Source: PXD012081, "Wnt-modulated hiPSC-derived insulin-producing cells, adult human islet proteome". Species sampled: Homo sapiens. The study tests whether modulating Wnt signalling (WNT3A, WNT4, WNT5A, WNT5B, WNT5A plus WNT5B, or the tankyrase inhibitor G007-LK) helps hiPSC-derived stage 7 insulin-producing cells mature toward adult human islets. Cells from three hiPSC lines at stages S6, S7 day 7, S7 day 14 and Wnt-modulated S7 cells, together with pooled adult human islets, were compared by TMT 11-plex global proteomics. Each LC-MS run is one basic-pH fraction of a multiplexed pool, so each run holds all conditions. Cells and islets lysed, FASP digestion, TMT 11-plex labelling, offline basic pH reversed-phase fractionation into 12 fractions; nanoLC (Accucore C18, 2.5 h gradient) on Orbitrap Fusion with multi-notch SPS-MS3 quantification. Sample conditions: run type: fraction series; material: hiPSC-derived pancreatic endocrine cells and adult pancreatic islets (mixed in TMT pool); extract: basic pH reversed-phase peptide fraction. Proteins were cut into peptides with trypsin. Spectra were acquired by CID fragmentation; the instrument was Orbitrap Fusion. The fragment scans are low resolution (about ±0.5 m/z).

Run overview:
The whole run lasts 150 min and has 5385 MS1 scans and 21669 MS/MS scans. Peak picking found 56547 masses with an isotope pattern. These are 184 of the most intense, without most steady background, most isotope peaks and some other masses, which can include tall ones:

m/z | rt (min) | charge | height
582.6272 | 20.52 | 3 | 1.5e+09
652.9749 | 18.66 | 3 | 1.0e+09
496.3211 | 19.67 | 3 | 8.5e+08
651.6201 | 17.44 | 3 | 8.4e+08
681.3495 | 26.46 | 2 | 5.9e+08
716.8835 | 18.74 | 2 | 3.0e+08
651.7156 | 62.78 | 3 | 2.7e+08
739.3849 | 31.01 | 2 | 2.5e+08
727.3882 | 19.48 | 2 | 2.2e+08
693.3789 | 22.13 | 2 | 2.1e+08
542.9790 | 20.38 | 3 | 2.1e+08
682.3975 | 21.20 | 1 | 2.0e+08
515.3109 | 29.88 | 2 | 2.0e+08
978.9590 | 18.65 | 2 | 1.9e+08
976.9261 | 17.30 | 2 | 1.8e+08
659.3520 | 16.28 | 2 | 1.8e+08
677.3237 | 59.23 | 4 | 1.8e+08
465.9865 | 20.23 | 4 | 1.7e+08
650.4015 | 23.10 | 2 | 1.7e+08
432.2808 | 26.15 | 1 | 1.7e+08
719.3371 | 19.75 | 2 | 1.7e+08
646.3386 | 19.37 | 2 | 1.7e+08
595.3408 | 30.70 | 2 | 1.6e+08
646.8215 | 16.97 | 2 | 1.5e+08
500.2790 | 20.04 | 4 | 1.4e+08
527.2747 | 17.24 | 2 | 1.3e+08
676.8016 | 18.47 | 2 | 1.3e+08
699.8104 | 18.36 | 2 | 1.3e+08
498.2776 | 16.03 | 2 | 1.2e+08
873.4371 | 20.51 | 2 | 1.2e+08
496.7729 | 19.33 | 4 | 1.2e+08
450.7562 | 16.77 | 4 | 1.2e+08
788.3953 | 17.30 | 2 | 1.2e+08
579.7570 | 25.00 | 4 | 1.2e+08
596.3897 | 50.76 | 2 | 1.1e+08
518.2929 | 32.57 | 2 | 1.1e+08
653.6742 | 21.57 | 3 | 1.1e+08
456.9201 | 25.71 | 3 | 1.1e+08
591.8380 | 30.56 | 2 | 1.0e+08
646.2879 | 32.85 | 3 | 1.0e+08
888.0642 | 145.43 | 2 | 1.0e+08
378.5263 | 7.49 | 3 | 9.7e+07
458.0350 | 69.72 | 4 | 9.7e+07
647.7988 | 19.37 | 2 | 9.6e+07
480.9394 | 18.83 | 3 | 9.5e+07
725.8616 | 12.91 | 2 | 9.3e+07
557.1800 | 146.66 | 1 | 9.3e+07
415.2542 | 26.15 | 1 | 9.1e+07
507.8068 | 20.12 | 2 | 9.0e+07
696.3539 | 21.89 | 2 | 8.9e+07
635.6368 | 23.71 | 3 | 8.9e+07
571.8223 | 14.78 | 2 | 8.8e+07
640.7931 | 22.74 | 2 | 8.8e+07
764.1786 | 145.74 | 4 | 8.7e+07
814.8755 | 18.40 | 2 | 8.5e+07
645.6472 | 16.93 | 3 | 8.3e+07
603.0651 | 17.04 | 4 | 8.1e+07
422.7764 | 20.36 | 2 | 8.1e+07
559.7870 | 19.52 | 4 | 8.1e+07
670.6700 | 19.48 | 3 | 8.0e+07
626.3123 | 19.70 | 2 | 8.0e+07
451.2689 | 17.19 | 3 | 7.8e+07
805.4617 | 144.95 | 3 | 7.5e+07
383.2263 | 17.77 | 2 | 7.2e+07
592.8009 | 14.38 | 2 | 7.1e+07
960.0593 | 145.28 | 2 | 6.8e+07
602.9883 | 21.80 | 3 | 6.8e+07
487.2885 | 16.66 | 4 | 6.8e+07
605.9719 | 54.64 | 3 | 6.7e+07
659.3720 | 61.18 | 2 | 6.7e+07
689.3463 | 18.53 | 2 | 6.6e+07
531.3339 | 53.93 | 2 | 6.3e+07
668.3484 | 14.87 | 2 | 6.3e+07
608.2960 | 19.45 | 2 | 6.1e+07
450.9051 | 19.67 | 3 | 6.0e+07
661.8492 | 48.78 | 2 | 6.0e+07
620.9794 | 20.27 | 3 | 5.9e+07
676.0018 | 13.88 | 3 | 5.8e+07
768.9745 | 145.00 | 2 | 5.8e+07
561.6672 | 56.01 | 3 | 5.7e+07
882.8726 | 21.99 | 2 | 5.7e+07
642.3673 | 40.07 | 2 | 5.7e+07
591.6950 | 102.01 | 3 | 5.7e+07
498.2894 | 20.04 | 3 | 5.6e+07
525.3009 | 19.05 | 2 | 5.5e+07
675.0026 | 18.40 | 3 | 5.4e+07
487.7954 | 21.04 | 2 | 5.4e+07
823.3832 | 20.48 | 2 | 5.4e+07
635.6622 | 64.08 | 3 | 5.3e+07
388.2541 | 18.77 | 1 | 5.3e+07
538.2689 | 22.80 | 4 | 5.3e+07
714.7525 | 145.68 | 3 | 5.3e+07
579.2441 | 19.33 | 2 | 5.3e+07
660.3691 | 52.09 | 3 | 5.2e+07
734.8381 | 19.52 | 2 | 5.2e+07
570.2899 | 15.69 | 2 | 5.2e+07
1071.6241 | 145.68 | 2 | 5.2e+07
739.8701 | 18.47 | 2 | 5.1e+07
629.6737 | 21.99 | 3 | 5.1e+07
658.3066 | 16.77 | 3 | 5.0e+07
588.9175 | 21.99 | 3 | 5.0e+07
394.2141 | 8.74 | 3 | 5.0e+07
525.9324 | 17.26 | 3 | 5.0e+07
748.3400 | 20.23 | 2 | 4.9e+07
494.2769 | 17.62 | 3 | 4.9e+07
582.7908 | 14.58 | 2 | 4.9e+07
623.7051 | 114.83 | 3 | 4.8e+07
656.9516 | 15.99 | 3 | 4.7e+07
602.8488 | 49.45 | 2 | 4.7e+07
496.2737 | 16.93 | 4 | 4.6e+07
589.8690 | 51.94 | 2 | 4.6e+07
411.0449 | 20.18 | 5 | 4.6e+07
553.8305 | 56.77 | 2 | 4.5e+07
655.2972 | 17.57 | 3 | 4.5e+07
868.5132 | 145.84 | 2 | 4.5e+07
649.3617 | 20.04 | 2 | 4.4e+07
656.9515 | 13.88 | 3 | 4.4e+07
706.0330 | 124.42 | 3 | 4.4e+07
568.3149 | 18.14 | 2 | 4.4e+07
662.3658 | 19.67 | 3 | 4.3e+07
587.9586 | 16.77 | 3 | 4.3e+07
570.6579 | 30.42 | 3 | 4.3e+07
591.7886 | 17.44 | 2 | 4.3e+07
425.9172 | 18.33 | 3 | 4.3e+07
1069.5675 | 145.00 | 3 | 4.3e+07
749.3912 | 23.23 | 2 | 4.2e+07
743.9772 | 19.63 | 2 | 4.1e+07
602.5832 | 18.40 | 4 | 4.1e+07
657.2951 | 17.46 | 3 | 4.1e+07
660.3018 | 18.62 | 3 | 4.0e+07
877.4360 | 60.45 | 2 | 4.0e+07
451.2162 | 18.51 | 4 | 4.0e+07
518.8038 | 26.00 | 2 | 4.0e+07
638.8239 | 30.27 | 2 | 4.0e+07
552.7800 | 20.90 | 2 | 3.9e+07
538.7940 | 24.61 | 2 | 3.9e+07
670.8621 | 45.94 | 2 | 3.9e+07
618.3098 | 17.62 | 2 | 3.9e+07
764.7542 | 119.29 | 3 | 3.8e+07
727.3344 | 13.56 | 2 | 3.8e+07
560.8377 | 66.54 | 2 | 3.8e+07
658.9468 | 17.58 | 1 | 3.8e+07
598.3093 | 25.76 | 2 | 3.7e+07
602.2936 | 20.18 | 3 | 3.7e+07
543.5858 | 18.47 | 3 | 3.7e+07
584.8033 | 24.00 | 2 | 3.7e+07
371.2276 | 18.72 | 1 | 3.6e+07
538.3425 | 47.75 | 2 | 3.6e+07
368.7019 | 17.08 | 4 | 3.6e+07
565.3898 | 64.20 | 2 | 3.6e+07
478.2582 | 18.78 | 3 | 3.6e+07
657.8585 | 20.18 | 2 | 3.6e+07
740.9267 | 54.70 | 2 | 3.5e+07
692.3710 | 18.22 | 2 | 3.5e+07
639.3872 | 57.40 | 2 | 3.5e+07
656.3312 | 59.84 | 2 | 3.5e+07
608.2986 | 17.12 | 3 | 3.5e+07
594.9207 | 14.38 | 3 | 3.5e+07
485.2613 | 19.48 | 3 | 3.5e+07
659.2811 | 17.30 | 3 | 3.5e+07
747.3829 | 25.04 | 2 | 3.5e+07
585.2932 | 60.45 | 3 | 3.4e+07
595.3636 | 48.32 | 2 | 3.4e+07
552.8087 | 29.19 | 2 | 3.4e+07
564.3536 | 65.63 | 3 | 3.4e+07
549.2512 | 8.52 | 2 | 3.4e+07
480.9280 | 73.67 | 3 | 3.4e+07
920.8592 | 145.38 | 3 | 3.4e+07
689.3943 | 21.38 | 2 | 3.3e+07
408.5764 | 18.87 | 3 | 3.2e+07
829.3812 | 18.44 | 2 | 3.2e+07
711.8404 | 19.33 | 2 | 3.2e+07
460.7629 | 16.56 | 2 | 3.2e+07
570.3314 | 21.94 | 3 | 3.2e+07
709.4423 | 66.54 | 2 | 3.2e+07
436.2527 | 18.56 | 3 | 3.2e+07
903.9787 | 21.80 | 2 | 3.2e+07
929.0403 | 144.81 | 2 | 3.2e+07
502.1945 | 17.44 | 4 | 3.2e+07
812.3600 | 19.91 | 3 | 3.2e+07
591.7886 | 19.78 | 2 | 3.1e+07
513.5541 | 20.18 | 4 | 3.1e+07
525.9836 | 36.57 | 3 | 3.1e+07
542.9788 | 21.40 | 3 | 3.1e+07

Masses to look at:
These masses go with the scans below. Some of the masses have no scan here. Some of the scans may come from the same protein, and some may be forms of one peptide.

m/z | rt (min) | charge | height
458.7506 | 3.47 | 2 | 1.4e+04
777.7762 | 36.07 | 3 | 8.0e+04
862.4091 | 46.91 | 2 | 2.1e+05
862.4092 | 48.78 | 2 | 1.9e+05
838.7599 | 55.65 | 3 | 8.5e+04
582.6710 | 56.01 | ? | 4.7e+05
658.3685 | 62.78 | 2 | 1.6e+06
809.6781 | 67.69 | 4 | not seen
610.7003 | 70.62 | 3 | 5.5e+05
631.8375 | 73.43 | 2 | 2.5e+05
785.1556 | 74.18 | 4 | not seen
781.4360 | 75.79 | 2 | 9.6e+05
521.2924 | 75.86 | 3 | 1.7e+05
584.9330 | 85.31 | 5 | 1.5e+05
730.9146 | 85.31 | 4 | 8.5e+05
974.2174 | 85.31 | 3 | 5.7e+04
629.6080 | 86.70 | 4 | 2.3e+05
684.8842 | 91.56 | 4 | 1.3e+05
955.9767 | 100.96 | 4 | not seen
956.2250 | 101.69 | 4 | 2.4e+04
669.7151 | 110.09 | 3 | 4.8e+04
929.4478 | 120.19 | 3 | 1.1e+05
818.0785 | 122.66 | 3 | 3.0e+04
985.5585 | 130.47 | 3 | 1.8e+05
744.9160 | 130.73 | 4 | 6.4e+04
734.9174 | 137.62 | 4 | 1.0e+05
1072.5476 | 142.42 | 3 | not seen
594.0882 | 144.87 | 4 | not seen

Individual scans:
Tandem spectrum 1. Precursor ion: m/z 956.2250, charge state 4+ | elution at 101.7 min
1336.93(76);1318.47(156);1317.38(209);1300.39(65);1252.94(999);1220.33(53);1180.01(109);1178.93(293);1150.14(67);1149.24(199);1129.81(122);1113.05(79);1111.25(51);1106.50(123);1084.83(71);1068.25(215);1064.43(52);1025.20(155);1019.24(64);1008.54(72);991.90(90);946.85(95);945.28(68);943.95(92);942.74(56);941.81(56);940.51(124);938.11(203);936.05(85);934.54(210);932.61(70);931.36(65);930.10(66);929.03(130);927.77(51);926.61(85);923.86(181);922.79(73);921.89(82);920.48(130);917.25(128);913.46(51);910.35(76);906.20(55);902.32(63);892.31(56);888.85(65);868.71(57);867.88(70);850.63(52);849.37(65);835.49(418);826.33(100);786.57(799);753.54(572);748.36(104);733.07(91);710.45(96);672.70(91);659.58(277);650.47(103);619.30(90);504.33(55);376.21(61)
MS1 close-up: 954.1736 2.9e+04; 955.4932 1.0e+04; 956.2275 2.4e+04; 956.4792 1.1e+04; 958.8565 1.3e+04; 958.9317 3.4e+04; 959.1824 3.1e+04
Annotation:
- 376.21: y1
- 504.33: y2
- 619.30: y3
- 748.36: y4
- 849.37: y5
- 1220.33: y9
- 1317.38: y10
- 1008.54: b13++
- 672.70: b13+++
- 710.45: b14+++
- 1129.81: b15++
- 753.54: b15+++
- 1178.93: b16++
- 786.57: b16+++
- 1252.94: b17++
- 835.49: b17+++
- 1025.20: b23+++
- 1068.25: b24+++
- 1300.39: y10-NH3
- 1149.24: y8 or b26+++
- 1318.47: y10 M+1
Rank 1: (+229.16)-EQHTEDTVK(+229.16)DC(+57.02)VDIEVFPAGENTEDQK(+229.16) as its M+1 isotope
Certainty: 0.95
Lower-ranked matches: none

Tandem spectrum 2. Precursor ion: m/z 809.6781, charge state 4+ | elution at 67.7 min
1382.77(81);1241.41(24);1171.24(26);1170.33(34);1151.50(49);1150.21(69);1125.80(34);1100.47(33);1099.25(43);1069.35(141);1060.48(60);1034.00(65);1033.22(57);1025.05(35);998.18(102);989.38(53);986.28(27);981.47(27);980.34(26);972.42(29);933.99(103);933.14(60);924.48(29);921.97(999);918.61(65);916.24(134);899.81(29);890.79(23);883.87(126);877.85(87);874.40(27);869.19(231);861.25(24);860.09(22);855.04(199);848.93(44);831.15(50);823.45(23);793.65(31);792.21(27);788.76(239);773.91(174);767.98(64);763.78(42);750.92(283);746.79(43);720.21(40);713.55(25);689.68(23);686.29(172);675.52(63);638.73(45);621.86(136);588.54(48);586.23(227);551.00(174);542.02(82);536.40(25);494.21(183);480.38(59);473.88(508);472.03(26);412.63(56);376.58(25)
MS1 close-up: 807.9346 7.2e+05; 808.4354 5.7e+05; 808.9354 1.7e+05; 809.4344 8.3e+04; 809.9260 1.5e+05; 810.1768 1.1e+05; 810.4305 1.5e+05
Annotation:
- 588.54: y3
- 675.52: y4
- 918.61: y7
- 869.19: y12++
- 998.18: y14++
- 1069.35: y16++
- 1125.80: y17++
- 480.38: b2
- 823.45: b6
- 494.21: b7++
- 586.23: b9++
- 686.29: b11++
- 899.81: b15++
- 883.87: b21+++
- 921.97: b22+++
Rank 1: (+229.16)-HLATGNYLAAEENPSYK(+229.16)GDASDPK(+229.16)
Certainty: 0.99
Lower-ranked matches: none

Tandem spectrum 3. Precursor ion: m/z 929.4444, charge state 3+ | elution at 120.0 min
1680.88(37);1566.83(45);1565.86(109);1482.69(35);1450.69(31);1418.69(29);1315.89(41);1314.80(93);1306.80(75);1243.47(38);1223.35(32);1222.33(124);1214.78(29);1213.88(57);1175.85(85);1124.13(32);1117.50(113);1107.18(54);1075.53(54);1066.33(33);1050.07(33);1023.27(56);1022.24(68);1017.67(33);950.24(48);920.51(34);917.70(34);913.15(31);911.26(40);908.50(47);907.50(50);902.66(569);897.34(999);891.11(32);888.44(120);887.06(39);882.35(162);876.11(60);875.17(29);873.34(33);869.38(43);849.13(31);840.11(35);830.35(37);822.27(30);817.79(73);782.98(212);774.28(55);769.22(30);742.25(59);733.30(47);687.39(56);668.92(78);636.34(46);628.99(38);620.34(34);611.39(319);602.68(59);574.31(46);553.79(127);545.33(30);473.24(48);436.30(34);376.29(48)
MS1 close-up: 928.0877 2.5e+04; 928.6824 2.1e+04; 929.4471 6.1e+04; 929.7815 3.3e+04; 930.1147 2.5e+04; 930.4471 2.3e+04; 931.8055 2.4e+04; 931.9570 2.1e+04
Annotation:
- 636.34: y5
- 822.27: y7
- 553.79: y9++
- 611.39: y10++
- 668.92: y11++
- 733.30: y12++
- 782.98: y13++
- 1243.47: y21++
- 574.31: b3
- 687.39: b4
- 1222.33: b9
- 1450.69: b11
- 1565.86: b12
- 1175.85: b19++
- 869.38: b6-H2O
- 1223.35: b9 M+1
- 1566.83: b12 M+1
Rank 1: (+229.16)-AC(+57.02)LISLGYDVEN(+0.98)DRQGEAEFNR
Certainty: 0.90
Lower-ranked matches: none

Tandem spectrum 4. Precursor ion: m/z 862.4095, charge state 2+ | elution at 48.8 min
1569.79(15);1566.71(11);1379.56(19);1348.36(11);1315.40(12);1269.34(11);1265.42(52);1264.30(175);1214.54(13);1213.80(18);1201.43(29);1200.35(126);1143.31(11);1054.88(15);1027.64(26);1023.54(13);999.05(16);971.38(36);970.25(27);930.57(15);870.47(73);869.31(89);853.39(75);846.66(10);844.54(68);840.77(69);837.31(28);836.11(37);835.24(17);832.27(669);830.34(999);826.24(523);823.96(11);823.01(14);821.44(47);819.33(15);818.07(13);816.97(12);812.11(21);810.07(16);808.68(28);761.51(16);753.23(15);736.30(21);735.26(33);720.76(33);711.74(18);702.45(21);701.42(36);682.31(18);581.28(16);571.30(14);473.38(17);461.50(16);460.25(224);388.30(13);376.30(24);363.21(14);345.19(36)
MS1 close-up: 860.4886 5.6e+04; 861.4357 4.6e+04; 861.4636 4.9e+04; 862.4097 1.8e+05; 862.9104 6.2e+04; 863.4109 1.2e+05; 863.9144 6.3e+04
Annotation:
- 376.30: y1
- 345.19: b1
- 460.25: b2
- 971.38: a7
- 853.39: precursor-H2O++
Rank 1: (+229.16)-DN(+0.98)STMGYM(+15.99)MAK(+229.16)
Certainty: 0.25
Lower-ranked matches: (+229.16)-DN(+0.98)STMGYMM(+15.99)AK(+229.16) - 0.25

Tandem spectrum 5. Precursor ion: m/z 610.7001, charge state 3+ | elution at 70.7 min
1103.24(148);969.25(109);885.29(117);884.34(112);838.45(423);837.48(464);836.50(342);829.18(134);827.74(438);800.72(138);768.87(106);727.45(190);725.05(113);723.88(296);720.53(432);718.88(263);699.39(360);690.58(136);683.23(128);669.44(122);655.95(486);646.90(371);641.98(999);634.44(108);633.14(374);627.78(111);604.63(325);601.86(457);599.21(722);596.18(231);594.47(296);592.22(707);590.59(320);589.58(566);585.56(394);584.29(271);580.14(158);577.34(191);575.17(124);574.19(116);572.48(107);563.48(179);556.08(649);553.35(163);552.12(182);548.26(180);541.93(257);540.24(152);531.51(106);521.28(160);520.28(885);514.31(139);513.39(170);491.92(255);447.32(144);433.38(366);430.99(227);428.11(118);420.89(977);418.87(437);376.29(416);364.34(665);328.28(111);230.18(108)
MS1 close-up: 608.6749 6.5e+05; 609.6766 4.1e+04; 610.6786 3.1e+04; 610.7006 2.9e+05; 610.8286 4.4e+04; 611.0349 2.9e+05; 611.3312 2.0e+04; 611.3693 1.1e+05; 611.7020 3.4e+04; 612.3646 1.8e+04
Annotation:
- 376.29: y1
- 433.38: y2
- 520.28: y3
- 633.14: y4
- 720.53: y5
- 727.45: b4
- 364.34: b4++
- 491.92: b7++
- 556.08: b8++
- 599.21: b9++
- 655.95: b10++
- 699.39: b11++
- 594.47: b3-H2O
- 690.58: b11-H2O++
- 718.88: b12-H2O++
- 521.28: y3 M+1
Rank 1: (+229.16)-LRLDTGPQSLSGK(+229.16)
Certainty: 0.99
Lower-ranked matches: none

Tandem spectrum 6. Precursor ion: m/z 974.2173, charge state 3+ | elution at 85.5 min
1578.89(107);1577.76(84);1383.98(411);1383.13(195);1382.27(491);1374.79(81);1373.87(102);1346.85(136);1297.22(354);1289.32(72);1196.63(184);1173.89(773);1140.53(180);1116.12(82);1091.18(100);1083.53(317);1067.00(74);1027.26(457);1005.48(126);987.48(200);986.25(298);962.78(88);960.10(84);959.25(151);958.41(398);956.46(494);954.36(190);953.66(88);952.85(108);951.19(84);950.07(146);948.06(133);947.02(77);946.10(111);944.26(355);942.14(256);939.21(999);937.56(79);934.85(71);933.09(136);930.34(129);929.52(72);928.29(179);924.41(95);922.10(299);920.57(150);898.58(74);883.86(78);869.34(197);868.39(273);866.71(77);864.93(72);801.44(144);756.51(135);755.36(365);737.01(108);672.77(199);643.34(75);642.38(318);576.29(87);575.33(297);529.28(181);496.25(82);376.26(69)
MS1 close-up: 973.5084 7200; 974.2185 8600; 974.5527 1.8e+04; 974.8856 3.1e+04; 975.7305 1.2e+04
Annotation:
- 376.26: y1
- 575.33: y3
- 986.25: y7
- 737.01: y9++
- 930.34: y12++
- 958.41: y13++
- 1027.26: y14++
- 1083.53: y15++
- 1140.53: y16++
- 1196.63: y17++
- 864.93: y19+++
- 529.28: b3
- 642.38: b4
- 755.36: b5
- 868.39: b6
- 1005.48: b7
- 1577.76: b12
- 1116.12: b16++
- 1173.89: b17++
- 801.44: y10++ or y5-NH3
- 576.29: y3 M+1
- 643.34: b4 M+1
- 756.51: b5 M+1
- 869.34: b6 M+1
Rank 1: (+229.16)-VAELILHGQEEEK(+229.16)PAQDQAK(+229.16)
Certainty: 0.99
Lower-ranked matches: none

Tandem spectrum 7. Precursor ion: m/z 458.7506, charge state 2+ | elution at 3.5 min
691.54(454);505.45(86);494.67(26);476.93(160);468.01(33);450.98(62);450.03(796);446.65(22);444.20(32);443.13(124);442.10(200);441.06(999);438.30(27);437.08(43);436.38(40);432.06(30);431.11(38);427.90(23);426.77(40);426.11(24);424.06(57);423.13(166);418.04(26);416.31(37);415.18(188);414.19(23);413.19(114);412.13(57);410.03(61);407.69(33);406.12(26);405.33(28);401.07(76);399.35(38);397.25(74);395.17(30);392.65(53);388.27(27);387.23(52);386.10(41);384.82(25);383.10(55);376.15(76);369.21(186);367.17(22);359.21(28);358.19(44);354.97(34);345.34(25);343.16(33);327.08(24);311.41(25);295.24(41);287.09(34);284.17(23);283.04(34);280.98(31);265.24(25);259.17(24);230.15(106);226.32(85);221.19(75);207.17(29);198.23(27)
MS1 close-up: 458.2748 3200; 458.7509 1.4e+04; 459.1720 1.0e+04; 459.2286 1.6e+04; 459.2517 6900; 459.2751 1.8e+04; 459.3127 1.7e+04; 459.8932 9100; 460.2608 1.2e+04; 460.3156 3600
Annotation: nothing assigned
Rank 1: no peptide assigned

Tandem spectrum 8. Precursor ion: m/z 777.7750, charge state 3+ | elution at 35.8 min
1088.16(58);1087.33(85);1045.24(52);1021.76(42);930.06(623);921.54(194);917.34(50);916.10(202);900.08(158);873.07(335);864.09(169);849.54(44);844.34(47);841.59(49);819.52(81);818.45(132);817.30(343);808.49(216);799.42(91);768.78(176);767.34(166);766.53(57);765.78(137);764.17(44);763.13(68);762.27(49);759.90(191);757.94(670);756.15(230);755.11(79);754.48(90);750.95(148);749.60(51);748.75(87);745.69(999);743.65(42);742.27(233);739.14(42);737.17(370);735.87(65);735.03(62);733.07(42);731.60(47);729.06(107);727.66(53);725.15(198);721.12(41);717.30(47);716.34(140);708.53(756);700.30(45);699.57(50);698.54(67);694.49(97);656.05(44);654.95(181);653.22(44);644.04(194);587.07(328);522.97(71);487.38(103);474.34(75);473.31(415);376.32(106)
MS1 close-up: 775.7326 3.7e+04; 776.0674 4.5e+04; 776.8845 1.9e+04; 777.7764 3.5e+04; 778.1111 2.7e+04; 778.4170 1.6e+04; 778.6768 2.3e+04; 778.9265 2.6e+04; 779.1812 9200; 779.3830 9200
Annotation:
- 376.32: y1
- 473.31: y2
- 716.34: y4
- 817.30: y5
- 844.34: b4
- 487.38: b5++
- 708.53: b9++
- 757.94: b10++
- 808.49: b11++
- 930.06: b13++
- 748.75: b10-H2O++
- 587.07: y3 or b7++
- 644.04: b8++ or y9++
- 799.42: b11-H2O++ or y5-H2O
- 873.07: b12++ or y14++
- 474.34: y2 M+1
- 818.45: y5 M+1
Rank 1: (+229.16)-K(+229.16)SAVEAQNEVTENPK(+229.16)
Certainty: 0.99
Lower-ranked matches: none

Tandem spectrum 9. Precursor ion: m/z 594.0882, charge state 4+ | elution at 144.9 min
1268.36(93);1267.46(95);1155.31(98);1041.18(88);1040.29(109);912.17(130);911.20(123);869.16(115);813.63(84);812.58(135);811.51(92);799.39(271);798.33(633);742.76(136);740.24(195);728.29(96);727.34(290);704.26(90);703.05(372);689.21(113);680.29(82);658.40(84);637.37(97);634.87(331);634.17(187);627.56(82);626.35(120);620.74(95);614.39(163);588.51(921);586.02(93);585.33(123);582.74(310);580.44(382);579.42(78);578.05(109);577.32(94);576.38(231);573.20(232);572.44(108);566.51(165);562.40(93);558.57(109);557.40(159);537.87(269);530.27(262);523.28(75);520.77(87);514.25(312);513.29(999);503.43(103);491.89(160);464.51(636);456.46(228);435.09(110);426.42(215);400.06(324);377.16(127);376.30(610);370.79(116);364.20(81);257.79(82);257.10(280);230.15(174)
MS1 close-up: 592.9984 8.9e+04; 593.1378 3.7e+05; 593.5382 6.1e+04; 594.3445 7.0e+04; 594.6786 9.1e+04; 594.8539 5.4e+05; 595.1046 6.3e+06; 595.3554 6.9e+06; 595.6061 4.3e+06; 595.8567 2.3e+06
Annotation: nothing assigned
Rank 1: not identified

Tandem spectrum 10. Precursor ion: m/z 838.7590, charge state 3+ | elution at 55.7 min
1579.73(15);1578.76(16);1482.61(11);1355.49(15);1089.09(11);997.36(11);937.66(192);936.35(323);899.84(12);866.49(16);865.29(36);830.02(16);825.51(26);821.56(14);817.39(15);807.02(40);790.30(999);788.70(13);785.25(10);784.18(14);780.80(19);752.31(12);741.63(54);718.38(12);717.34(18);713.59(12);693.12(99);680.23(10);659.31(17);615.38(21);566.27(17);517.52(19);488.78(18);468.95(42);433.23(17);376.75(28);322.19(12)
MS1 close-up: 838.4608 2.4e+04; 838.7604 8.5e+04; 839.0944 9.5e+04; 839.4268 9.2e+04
Annotation:
- 693.12: y13++
- 741.63: y14++
- 825.51: y16++
- 615.38: b4
- 376.75: b5++
- 865.29: b6
- 936.35: b7
- 468.95: b7++
- 790.30: b14++ or y15++
- 866.49: b6 M+1
Rank 1: (+229.16)-SGLQHLAPPPPTPGAPC(+57.02)SESER
Certainty: 0.90
Lower-ranked matches: none

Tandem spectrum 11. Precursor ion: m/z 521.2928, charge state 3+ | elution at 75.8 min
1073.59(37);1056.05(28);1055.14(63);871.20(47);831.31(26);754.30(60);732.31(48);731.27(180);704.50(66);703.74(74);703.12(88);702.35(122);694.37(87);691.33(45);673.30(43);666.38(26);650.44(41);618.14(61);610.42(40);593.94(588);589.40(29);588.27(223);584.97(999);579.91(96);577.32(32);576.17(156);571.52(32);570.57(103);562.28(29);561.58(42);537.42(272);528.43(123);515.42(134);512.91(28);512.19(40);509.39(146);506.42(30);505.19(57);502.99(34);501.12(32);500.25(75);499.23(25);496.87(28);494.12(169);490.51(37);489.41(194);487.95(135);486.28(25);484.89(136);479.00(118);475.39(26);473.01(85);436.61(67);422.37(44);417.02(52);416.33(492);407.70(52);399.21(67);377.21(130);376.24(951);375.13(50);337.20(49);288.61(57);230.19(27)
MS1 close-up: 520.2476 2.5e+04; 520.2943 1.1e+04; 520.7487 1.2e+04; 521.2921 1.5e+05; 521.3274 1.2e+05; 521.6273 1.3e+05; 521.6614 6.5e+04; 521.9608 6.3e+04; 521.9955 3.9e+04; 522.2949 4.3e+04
Annotation:
- 376.24: y1
- 489.41: y2
- 576.17: y3
- 691.33: y4
- 487.95: y6++
- 588.27: b3
- 494.12: b6++
- 1073.59: b7
- 537.42: b7++
- 593.94: b8++
- 479.00: y6-H2O++
- 484.89: b6-H2O++
- 528.43: b7-H2O++
- 584.97: b8-H2O++
- 515.42: precursor-H2O+++
- 377.21: y1 M+1
- 490.51: y2 M+1
- 577.32: y3 M+1
- 589.40: b3 M+1
Rank 1: (+229.16)-EQTPWDSIK(+229.16)
Certainty: 0.99
Lower-ranked matches: none

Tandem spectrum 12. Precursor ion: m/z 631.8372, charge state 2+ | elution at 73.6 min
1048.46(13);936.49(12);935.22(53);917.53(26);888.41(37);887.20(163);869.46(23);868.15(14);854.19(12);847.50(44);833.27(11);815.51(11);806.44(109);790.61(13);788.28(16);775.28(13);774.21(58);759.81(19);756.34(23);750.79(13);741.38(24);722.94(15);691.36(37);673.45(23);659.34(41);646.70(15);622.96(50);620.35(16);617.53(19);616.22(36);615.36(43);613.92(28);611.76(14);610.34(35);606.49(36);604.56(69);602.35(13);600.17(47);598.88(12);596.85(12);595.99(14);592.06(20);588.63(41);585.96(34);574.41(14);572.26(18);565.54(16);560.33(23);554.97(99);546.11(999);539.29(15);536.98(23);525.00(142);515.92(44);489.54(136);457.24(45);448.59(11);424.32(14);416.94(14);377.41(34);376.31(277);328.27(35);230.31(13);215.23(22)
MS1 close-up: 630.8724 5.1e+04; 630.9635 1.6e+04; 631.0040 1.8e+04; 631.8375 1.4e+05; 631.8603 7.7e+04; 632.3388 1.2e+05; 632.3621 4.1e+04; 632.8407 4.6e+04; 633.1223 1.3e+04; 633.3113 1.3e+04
Annotation:
- 376.31: y1
- 489.54: y2
- 659.34: y4
- 774.21: b7
- 887.20: b8
- 869.46: b8-H2O
- 622.96: precursor-H2O++
- 377.41: y1 M+1
- 775.28: b7 M+1
Rank 1: (+42.01)-M(+15.99)ANNDAVLK(+229.16)
Certainty: 0.55
Lower-ranked matches: none

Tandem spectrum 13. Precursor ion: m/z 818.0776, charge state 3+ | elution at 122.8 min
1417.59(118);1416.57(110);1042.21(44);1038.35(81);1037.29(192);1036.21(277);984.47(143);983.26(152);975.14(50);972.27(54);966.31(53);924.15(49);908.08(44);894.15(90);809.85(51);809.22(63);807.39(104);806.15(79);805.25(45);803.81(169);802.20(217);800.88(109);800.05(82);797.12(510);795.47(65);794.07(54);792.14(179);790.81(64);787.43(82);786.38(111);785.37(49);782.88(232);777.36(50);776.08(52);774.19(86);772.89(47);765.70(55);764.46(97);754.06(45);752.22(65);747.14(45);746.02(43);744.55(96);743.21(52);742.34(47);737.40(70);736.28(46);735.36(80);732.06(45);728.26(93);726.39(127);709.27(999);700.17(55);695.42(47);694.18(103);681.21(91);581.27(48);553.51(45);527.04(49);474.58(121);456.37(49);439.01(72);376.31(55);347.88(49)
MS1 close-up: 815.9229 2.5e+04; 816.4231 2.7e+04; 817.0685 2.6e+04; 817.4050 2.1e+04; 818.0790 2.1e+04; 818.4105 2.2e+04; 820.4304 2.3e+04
Annotation:
- 1416.57: y12
- 709.27: y12++
- 744.55: y13++
- 581.27: b3
- 694.18: b4
- 807.39: b5
- 894.15: b6
- 1036.21: b8
- 1037.29: b8 M+1
- 1417.59: y12 M+1
Rank 1: (+229.16)-GM(+15.99)FLISAAPPEMYEVHTASR
Certainty: 0.90
Lower-ranked matches: none

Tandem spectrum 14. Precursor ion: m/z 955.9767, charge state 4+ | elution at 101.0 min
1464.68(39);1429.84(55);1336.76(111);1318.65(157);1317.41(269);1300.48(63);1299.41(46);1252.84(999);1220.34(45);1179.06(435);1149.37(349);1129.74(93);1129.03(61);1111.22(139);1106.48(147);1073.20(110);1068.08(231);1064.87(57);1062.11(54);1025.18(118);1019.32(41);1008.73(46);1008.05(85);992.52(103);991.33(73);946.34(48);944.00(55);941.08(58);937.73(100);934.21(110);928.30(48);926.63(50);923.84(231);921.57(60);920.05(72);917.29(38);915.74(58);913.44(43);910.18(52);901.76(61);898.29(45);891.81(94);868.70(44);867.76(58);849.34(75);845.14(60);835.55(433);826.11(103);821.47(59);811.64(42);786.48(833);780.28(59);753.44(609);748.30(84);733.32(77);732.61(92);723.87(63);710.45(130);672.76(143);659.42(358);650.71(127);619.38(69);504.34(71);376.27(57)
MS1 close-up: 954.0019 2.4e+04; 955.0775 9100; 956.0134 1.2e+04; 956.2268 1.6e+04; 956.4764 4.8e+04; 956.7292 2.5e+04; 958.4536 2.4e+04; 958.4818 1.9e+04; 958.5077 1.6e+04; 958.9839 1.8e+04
Annotation:
- 376.27: y1
- 504.34: y2
- 619.38: y3
- 748.30: y4
- 849.34: y5
- 1317.41: y10
- 659.42: y10++
- 1464.68: y11
- 821.47: b10++
- 1008.73: b13++
- 672.76: b13+++
- 710.45: b14+++
- 1129.74: b15++
- 753.44: b15+++
- 1179.06: b16++
- 786.48: b16+++
- 1252.84: b17++
- 835.55: b17+++
- 1336.76: b19++
- 891.81: b19+++
- 1429.84: b21++
- 1025.18: b23+++
- 1106.48: y25-H2O+++ or b25+++
- 1149.37: y8 or b26+++
Rank 1: (+229.16)-EQHTEDTVK(+229.16)DC(+57.02)VDIEVFPAGENTEDQK(+229.16)
Certainty: 0.99
Lower-ranked matches: none

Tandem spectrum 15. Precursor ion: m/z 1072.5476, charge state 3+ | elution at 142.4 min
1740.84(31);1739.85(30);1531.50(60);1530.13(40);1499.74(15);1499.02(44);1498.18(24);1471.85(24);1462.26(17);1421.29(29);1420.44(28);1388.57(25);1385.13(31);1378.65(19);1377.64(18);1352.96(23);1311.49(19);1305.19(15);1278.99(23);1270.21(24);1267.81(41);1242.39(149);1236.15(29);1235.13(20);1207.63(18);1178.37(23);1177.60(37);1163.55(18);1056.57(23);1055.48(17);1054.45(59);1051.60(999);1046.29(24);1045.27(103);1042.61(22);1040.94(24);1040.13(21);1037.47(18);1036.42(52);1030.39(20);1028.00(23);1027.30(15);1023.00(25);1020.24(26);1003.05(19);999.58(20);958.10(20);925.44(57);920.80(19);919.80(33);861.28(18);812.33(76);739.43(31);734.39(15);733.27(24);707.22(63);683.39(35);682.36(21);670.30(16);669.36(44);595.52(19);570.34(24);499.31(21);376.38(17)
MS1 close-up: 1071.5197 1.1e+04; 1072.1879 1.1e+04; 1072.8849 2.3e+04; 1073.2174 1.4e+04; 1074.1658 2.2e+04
Annotation:
- 733.27: y4
- 925.44: y11++
- 1054.45: y13++
- 1267.81: y17++
- 682.36: b4
- 1739.85: b13
- 1177.60: b16++
- 1242.39: b17++
- 1045.27: y13-H2O++
- 1740.84: b13 M+1
Rank 1: (+229.16)-FAFSPLSEEEEEDEQK(+229.16)EPM(+15.99)LK(+229.16)
Certainty: 0.99
Lower-ranked matches: none

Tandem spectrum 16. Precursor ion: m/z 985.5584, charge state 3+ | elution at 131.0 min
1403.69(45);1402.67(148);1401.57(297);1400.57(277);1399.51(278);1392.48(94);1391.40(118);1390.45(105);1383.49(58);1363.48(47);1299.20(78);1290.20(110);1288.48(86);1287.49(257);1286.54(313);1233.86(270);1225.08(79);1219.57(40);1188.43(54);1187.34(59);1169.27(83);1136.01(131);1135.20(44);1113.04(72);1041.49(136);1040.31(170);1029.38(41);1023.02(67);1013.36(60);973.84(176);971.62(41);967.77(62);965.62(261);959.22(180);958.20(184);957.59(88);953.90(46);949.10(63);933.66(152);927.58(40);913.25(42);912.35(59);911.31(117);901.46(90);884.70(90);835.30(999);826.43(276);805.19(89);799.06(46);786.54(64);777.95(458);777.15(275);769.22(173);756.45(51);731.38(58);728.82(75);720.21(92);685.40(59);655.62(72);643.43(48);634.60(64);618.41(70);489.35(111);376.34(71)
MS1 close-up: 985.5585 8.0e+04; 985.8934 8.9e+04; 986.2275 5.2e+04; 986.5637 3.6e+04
Annotation:
- 489.35: y2
- 731.38: y4
- 1029.38: y8
- 1187.34: y10
- 1286.54: y11
- 1401.57: y12
- 958.20: y16++
- 1136.01: y19++
- 911.31: b6
- 1040.31: b7
- 720.21: b10++
- 777.15: b11++
- 835.30: b12++
- 884.70: b13++
- 1169.27: b20++
- 1233.86: b21++
- 1290.20: b22++
- 1013.36: y17-H2O++
- 901.46: y6 or y15++
- 912.35: b6 M+1
- 1041.49: b7 M+1
- 1188.43: y10 M+1
- 1287.49: y11 M+1
- 1402.67: y12 M+1
Rank 1: (+229.16)-IVSRPEELREDDVGTGAGLLEIK(+229.16)
Certainty: 0.99
Lower-ranked matches: none

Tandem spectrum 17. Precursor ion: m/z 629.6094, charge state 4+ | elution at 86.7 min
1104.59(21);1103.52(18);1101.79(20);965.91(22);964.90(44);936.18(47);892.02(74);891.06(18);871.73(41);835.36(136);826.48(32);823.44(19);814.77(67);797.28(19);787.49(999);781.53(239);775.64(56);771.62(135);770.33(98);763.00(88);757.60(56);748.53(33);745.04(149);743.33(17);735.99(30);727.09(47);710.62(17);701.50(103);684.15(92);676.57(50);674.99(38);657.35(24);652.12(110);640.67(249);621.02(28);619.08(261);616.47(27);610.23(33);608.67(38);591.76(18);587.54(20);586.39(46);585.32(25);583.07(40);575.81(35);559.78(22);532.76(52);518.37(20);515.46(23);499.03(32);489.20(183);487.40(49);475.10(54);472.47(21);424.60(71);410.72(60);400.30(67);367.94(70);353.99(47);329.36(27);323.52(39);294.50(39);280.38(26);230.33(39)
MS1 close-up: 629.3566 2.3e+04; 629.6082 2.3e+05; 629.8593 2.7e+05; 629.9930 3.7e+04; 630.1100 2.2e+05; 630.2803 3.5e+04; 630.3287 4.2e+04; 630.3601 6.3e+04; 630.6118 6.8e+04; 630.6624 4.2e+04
Annotation:
- 619.08: y8++
- 676.57: y9++
- 727.09: y10++
- 770.33: y11++
- 835.36: y12++
- 489.20: b4++
- 640.67: b7++
- 684.15: b8++
- 936.18: b12++
- 781.53: b14+++
Rank 1: (+229.16)-K(+229.16)FLESTDSFNNELK(+229.16)R
Certainty: 0.99
Lower-ranked matches: none

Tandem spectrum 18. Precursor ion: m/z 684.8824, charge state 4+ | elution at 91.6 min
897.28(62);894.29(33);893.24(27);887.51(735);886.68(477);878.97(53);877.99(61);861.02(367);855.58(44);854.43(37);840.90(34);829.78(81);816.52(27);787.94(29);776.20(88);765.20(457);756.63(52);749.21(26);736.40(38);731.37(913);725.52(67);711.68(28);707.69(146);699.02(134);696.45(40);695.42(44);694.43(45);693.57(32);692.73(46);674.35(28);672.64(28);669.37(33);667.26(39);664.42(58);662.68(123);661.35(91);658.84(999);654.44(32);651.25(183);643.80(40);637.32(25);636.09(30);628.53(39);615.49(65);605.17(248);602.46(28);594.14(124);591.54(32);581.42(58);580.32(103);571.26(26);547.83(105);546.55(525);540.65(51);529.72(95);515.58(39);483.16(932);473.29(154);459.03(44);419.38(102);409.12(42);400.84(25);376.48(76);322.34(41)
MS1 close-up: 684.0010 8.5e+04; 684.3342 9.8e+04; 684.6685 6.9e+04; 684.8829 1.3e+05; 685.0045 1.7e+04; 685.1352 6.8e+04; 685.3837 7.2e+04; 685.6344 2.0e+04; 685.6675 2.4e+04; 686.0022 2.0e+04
Annotation:
- 376.48: y1
- 546.55: y3
- 661.35: y4
- 483.16: y6++
- 605.17: y8++
- 662.68: y9++
- 776.20: y11++
- 658.84: b2
- 473.29: b5++
- 529.72: b6++
- 594.14: b7++
- 651.25: b8++
- 707.69: b9++
- 765.20: b10++
- 829.78: b11++
- 731.37: b15+++
Rank 1: (+229.16)-K(+229.16)AGTQIENIDEDFRDGLK(+229.16)
Certainty: 0.99
Lower-ranked matches: none

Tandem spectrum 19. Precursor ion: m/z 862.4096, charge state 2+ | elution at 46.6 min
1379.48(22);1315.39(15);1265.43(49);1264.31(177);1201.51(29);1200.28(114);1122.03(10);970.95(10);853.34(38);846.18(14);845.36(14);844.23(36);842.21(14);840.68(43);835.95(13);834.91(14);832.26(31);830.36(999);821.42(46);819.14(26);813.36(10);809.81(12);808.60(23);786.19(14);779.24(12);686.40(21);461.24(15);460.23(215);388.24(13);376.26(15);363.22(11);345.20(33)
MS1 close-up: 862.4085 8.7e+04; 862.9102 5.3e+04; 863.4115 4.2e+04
Annotation:
- 376.26: y1
- 1264.31: y9
- 1379.48: y10
- 345.20: b1
- 460.23: b2
- 779.24: b5
- 819.14: b6-NH3
- 853.34: precursor-H2O++
- 461.24: b2 M+1
- 1265.43: y9 M+1
Rank 1: (+229.16)-DN(+0.98)STMGYMM(+15.99)AK(+229.16)
Certainty: 0.50
Lower-ranked matches: (+229.16)-DN(+0.98)STMGYM(+15.99)MAK(+229.16) - 0.50

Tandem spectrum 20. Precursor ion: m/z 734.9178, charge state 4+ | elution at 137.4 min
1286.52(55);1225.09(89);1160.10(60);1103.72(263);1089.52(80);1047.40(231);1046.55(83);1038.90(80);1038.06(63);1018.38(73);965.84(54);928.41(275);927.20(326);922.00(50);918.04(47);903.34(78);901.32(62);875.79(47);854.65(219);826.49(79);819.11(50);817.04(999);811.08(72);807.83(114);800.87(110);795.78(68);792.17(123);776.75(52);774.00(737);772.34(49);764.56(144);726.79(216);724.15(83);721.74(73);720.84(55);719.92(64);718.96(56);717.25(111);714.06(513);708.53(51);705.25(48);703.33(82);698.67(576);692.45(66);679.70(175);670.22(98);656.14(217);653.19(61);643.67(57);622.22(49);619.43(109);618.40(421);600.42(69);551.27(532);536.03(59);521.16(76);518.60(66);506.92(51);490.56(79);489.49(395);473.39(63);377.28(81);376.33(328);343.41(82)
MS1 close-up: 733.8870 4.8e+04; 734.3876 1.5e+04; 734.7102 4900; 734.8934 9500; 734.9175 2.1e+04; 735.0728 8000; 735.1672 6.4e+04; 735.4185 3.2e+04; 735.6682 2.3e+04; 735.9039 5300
Annotation:
- 376.33: y1
- 489.49: y2
- 618.40: y3
- 692.45: y12++
- 719.92: b10++
- 551.27: b12+++
- 875.79: b13++
- 679.70: b17+++
- 1047.40: b18++
- 698.67: b18+++
- 1103.72: b19++
- 1160.10: b20++
- 774.00: b20+++
- 1225.09: b21++
- 854.65: b22+++
- 600.42: y3-H2O
- 764.56: b5-H2O
- 343.41: b1 or b4++
- 817.04: b21+++ or b12-H2O++
- 377.28: y1 M+1
- 490.56: y2 M+1
- 619.43: y3 M+1
Rank 1: (+229.16)-IVSRPEELREDD(-18.01)VGTGAGLLEIK(+229.16)
Certainty: 0.40
Lower-ranked matches: (+229.16)-IVSRPEELRED(-18.01)DVGTGAGLLEIK(+229.16) - 0.30; (+229.16)-IVSRPEELREDDVGT(-18.01)GAGLLEIK(+229.16) - 0.10

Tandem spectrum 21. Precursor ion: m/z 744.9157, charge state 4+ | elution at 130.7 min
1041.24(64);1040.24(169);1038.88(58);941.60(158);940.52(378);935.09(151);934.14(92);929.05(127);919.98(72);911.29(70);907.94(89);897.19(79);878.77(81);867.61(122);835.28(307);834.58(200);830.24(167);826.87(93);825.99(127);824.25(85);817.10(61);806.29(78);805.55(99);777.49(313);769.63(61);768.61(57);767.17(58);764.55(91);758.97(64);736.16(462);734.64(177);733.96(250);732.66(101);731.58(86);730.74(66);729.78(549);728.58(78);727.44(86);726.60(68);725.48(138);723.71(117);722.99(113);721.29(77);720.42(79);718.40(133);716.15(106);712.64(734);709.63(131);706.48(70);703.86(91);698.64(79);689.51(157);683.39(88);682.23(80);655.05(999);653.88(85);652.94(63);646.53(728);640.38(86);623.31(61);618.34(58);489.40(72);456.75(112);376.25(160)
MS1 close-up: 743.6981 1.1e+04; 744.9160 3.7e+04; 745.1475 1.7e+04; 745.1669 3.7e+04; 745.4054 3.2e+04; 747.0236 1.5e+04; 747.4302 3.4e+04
Annotation: nothing assigned
Rank 1: unknown

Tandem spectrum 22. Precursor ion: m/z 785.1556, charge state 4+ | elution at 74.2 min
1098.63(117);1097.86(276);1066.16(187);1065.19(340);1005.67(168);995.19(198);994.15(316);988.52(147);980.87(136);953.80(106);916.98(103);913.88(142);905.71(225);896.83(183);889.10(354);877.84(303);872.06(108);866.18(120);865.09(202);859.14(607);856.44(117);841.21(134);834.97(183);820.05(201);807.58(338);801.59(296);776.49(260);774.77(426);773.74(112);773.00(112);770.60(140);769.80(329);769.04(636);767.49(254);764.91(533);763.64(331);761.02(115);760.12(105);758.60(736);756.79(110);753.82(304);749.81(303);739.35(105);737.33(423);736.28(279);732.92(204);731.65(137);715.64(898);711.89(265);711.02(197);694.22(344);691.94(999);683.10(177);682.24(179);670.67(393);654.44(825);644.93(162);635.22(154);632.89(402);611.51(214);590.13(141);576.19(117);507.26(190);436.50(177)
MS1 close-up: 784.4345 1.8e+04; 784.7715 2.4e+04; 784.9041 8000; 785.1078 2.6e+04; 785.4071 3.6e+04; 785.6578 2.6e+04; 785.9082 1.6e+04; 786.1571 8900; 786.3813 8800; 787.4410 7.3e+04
Annotation:
- 635.22: y5
- 736.28: y6
- 865.09: y7
- 994.15: y8
- 1065.19: y9
- 753.82: y13++
- 877.84: b18+++
- 866.18: y7 M+1
- 995.19: y8 M+1
- 1066.16: y9 M+1
Rank 1: (+229.16)-RLQEDK(+229.16)EQM(+15.99)AQQLAEETQGFQR
Certainty: 0.85
Lower-ranked matches: none

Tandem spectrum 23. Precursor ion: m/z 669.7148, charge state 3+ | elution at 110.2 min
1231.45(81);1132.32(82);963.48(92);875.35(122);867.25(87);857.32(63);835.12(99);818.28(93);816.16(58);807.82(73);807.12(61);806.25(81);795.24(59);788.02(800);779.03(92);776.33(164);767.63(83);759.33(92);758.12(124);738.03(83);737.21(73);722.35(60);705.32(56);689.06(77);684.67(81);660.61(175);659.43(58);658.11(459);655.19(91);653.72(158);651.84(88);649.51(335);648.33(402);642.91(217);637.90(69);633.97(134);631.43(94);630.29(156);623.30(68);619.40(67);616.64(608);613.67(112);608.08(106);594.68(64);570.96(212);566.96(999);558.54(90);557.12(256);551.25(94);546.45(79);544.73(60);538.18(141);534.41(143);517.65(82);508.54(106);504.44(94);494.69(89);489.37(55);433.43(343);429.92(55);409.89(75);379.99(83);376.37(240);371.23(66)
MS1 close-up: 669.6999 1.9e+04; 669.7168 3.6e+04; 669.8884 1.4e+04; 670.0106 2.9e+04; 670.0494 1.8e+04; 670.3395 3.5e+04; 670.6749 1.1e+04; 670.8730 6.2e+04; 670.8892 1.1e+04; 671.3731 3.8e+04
Annotation:
- 376.37: y1
- 433.43: y2
- 534.41: y3
- 648.33: y4
- 776.33: y5
- 875.35: y6
- 544.73: y8++
- 651.84: y10++
- 705.32: b5
- 818.28: b6
- 517.65: b8++
- 566.96: b9++
- 1231.45: b10
- 616.64: b10++
- 737.21: b12++
- 630.29: y4-H2O
- 857.32: y6-H2O
Rank 1: (+229.16)-GM(+15.99)LSAITNVVQNTGK(+229.16)
Certainty: 0.99
Lower-ranked matches: none

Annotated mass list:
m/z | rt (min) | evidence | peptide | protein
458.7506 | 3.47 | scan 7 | unknown | -
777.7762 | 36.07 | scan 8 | (+229.16)-K(+229.16)SAVEAQNEVTENPK(+229.16) | LRRFIP1
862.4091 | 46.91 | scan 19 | (+229.16)-DN(+0.98)STMGYMM(+15.99)AK(+229.16) (site uncertain) | HSP90AB1 (or a close relative)
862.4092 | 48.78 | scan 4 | (+229.16)-DN(+0.98)STMGYM(+15.99)MAK(+229.16) (only a guess) | HSP90AB1 (or a close relative), if the peptide is right
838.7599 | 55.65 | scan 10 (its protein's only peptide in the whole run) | (+229.16)-SGLQHLAPPPPTPGAPC(+57.02)SESER | DGKZ (rests on one peptide)
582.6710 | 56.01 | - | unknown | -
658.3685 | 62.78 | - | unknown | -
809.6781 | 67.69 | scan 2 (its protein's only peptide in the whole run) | (+229.16)-HLATGNYLAAEENPSYK(+229.16)GDASDPK(+229.16) | ITPR3 (rests on one peptide)
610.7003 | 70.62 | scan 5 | (+229.16)-LRLDTGPQSLSGK(+229.16) | GTF2F1
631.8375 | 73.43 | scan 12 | (+42.01)-M(+15.99)ANNDAVLK(+229.16) (uncertain) | AIMP1, if the peptide is right
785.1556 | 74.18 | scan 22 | (+229.16)-RLQEDK(+229.16)EQM(+15.99)AQQLAEETQGFQR | PLEC
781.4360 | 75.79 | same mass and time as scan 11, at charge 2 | (+229.16)-EQTPWDSIK(+229.16) | ERMP1
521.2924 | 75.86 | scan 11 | (+229.16)-EQTPWDSIK(+229.16) | ERMP1
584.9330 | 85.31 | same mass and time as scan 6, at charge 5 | (+229.16)-VAELILHGQEEEK(+229.16)PAQDQAK(+229.16) | FAM114A1
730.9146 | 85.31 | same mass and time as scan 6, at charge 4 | (+229.16)-VAELILHGQEEEK(+229.16)PAQDQAK(+229.16) | FAM114A1
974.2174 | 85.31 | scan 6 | (+229.16)-VAELILHGQEEEK(+229.16)PAQDQAK(+229.16) | FAM114A1
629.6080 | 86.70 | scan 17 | (+229.16)-K(+229.16)FLESTDSFNNELK(+229.16)R | SMARCE1
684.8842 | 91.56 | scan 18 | (+229.16)-K(+229.16)AGTQIENIDEDFRDGLK(+229.16) | ACTN4
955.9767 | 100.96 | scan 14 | (+229.16)-EQHTEDTVK(+229.16)DC(+57.02)VDIEVFPAGENTEDQK(+229.16) | LRRFIP1
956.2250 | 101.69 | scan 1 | (+229.16)-EQHTEDTVK(+229.16)DC(+57.02)VDIEVFPAGENTEDQK(+229.16) as its M+1 isotope | LRRFIP1
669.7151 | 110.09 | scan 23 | (+229.16)-GM(+15.99)LSAITNVVQNTGK(+229.16) | FAM114A1
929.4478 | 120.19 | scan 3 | (+229.16)-AC(+57.02)LISLGYDVEN(+0.98)DRQGEAEFNR | ACTN4
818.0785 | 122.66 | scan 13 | (+229.16)-GM(+15.99)FLISAAPPEMYEVHTASR | ARHGEF2
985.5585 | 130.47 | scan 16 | (+229.16)-IVSRPEELREDDVGTGAGLLEIK(+229.16) | CCT3
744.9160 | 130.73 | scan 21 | unknown | -
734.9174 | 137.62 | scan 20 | (+229.16)-IVSRPEELREDD(-18.01)VGTGAGLLEIK(+229.16) (only a guess) | CCT3, if the peptide is right
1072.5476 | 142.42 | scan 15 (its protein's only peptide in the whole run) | (+229.16)-FAFSPLSEEEEEDEQK(+229.16)EPM(+15.99)LK(+229.16) | TMEM87A (rests on one peptide)
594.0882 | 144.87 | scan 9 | unknown | -

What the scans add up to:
- Scans 1, 8 and 14: 2 peptides of Leucine-rich repeat flightless-interacting protein 1 (LRRFIP1, Q32MZ4). These scans cover residues 324-350 and 617-631 of its 808 residues.
- Scans 3 and 18: 2 peptides of Alpha-actinin-4 (ACTN4, O43707). These scans cover residues 66-83 and 792-813 of its 911 residues.
- Scans 6 and 23: 2 peptides of Protein NOXP20 (FAM114A1, Q8IWE2). These scans cover residues 207-221 and 465-484 of its 563 residues.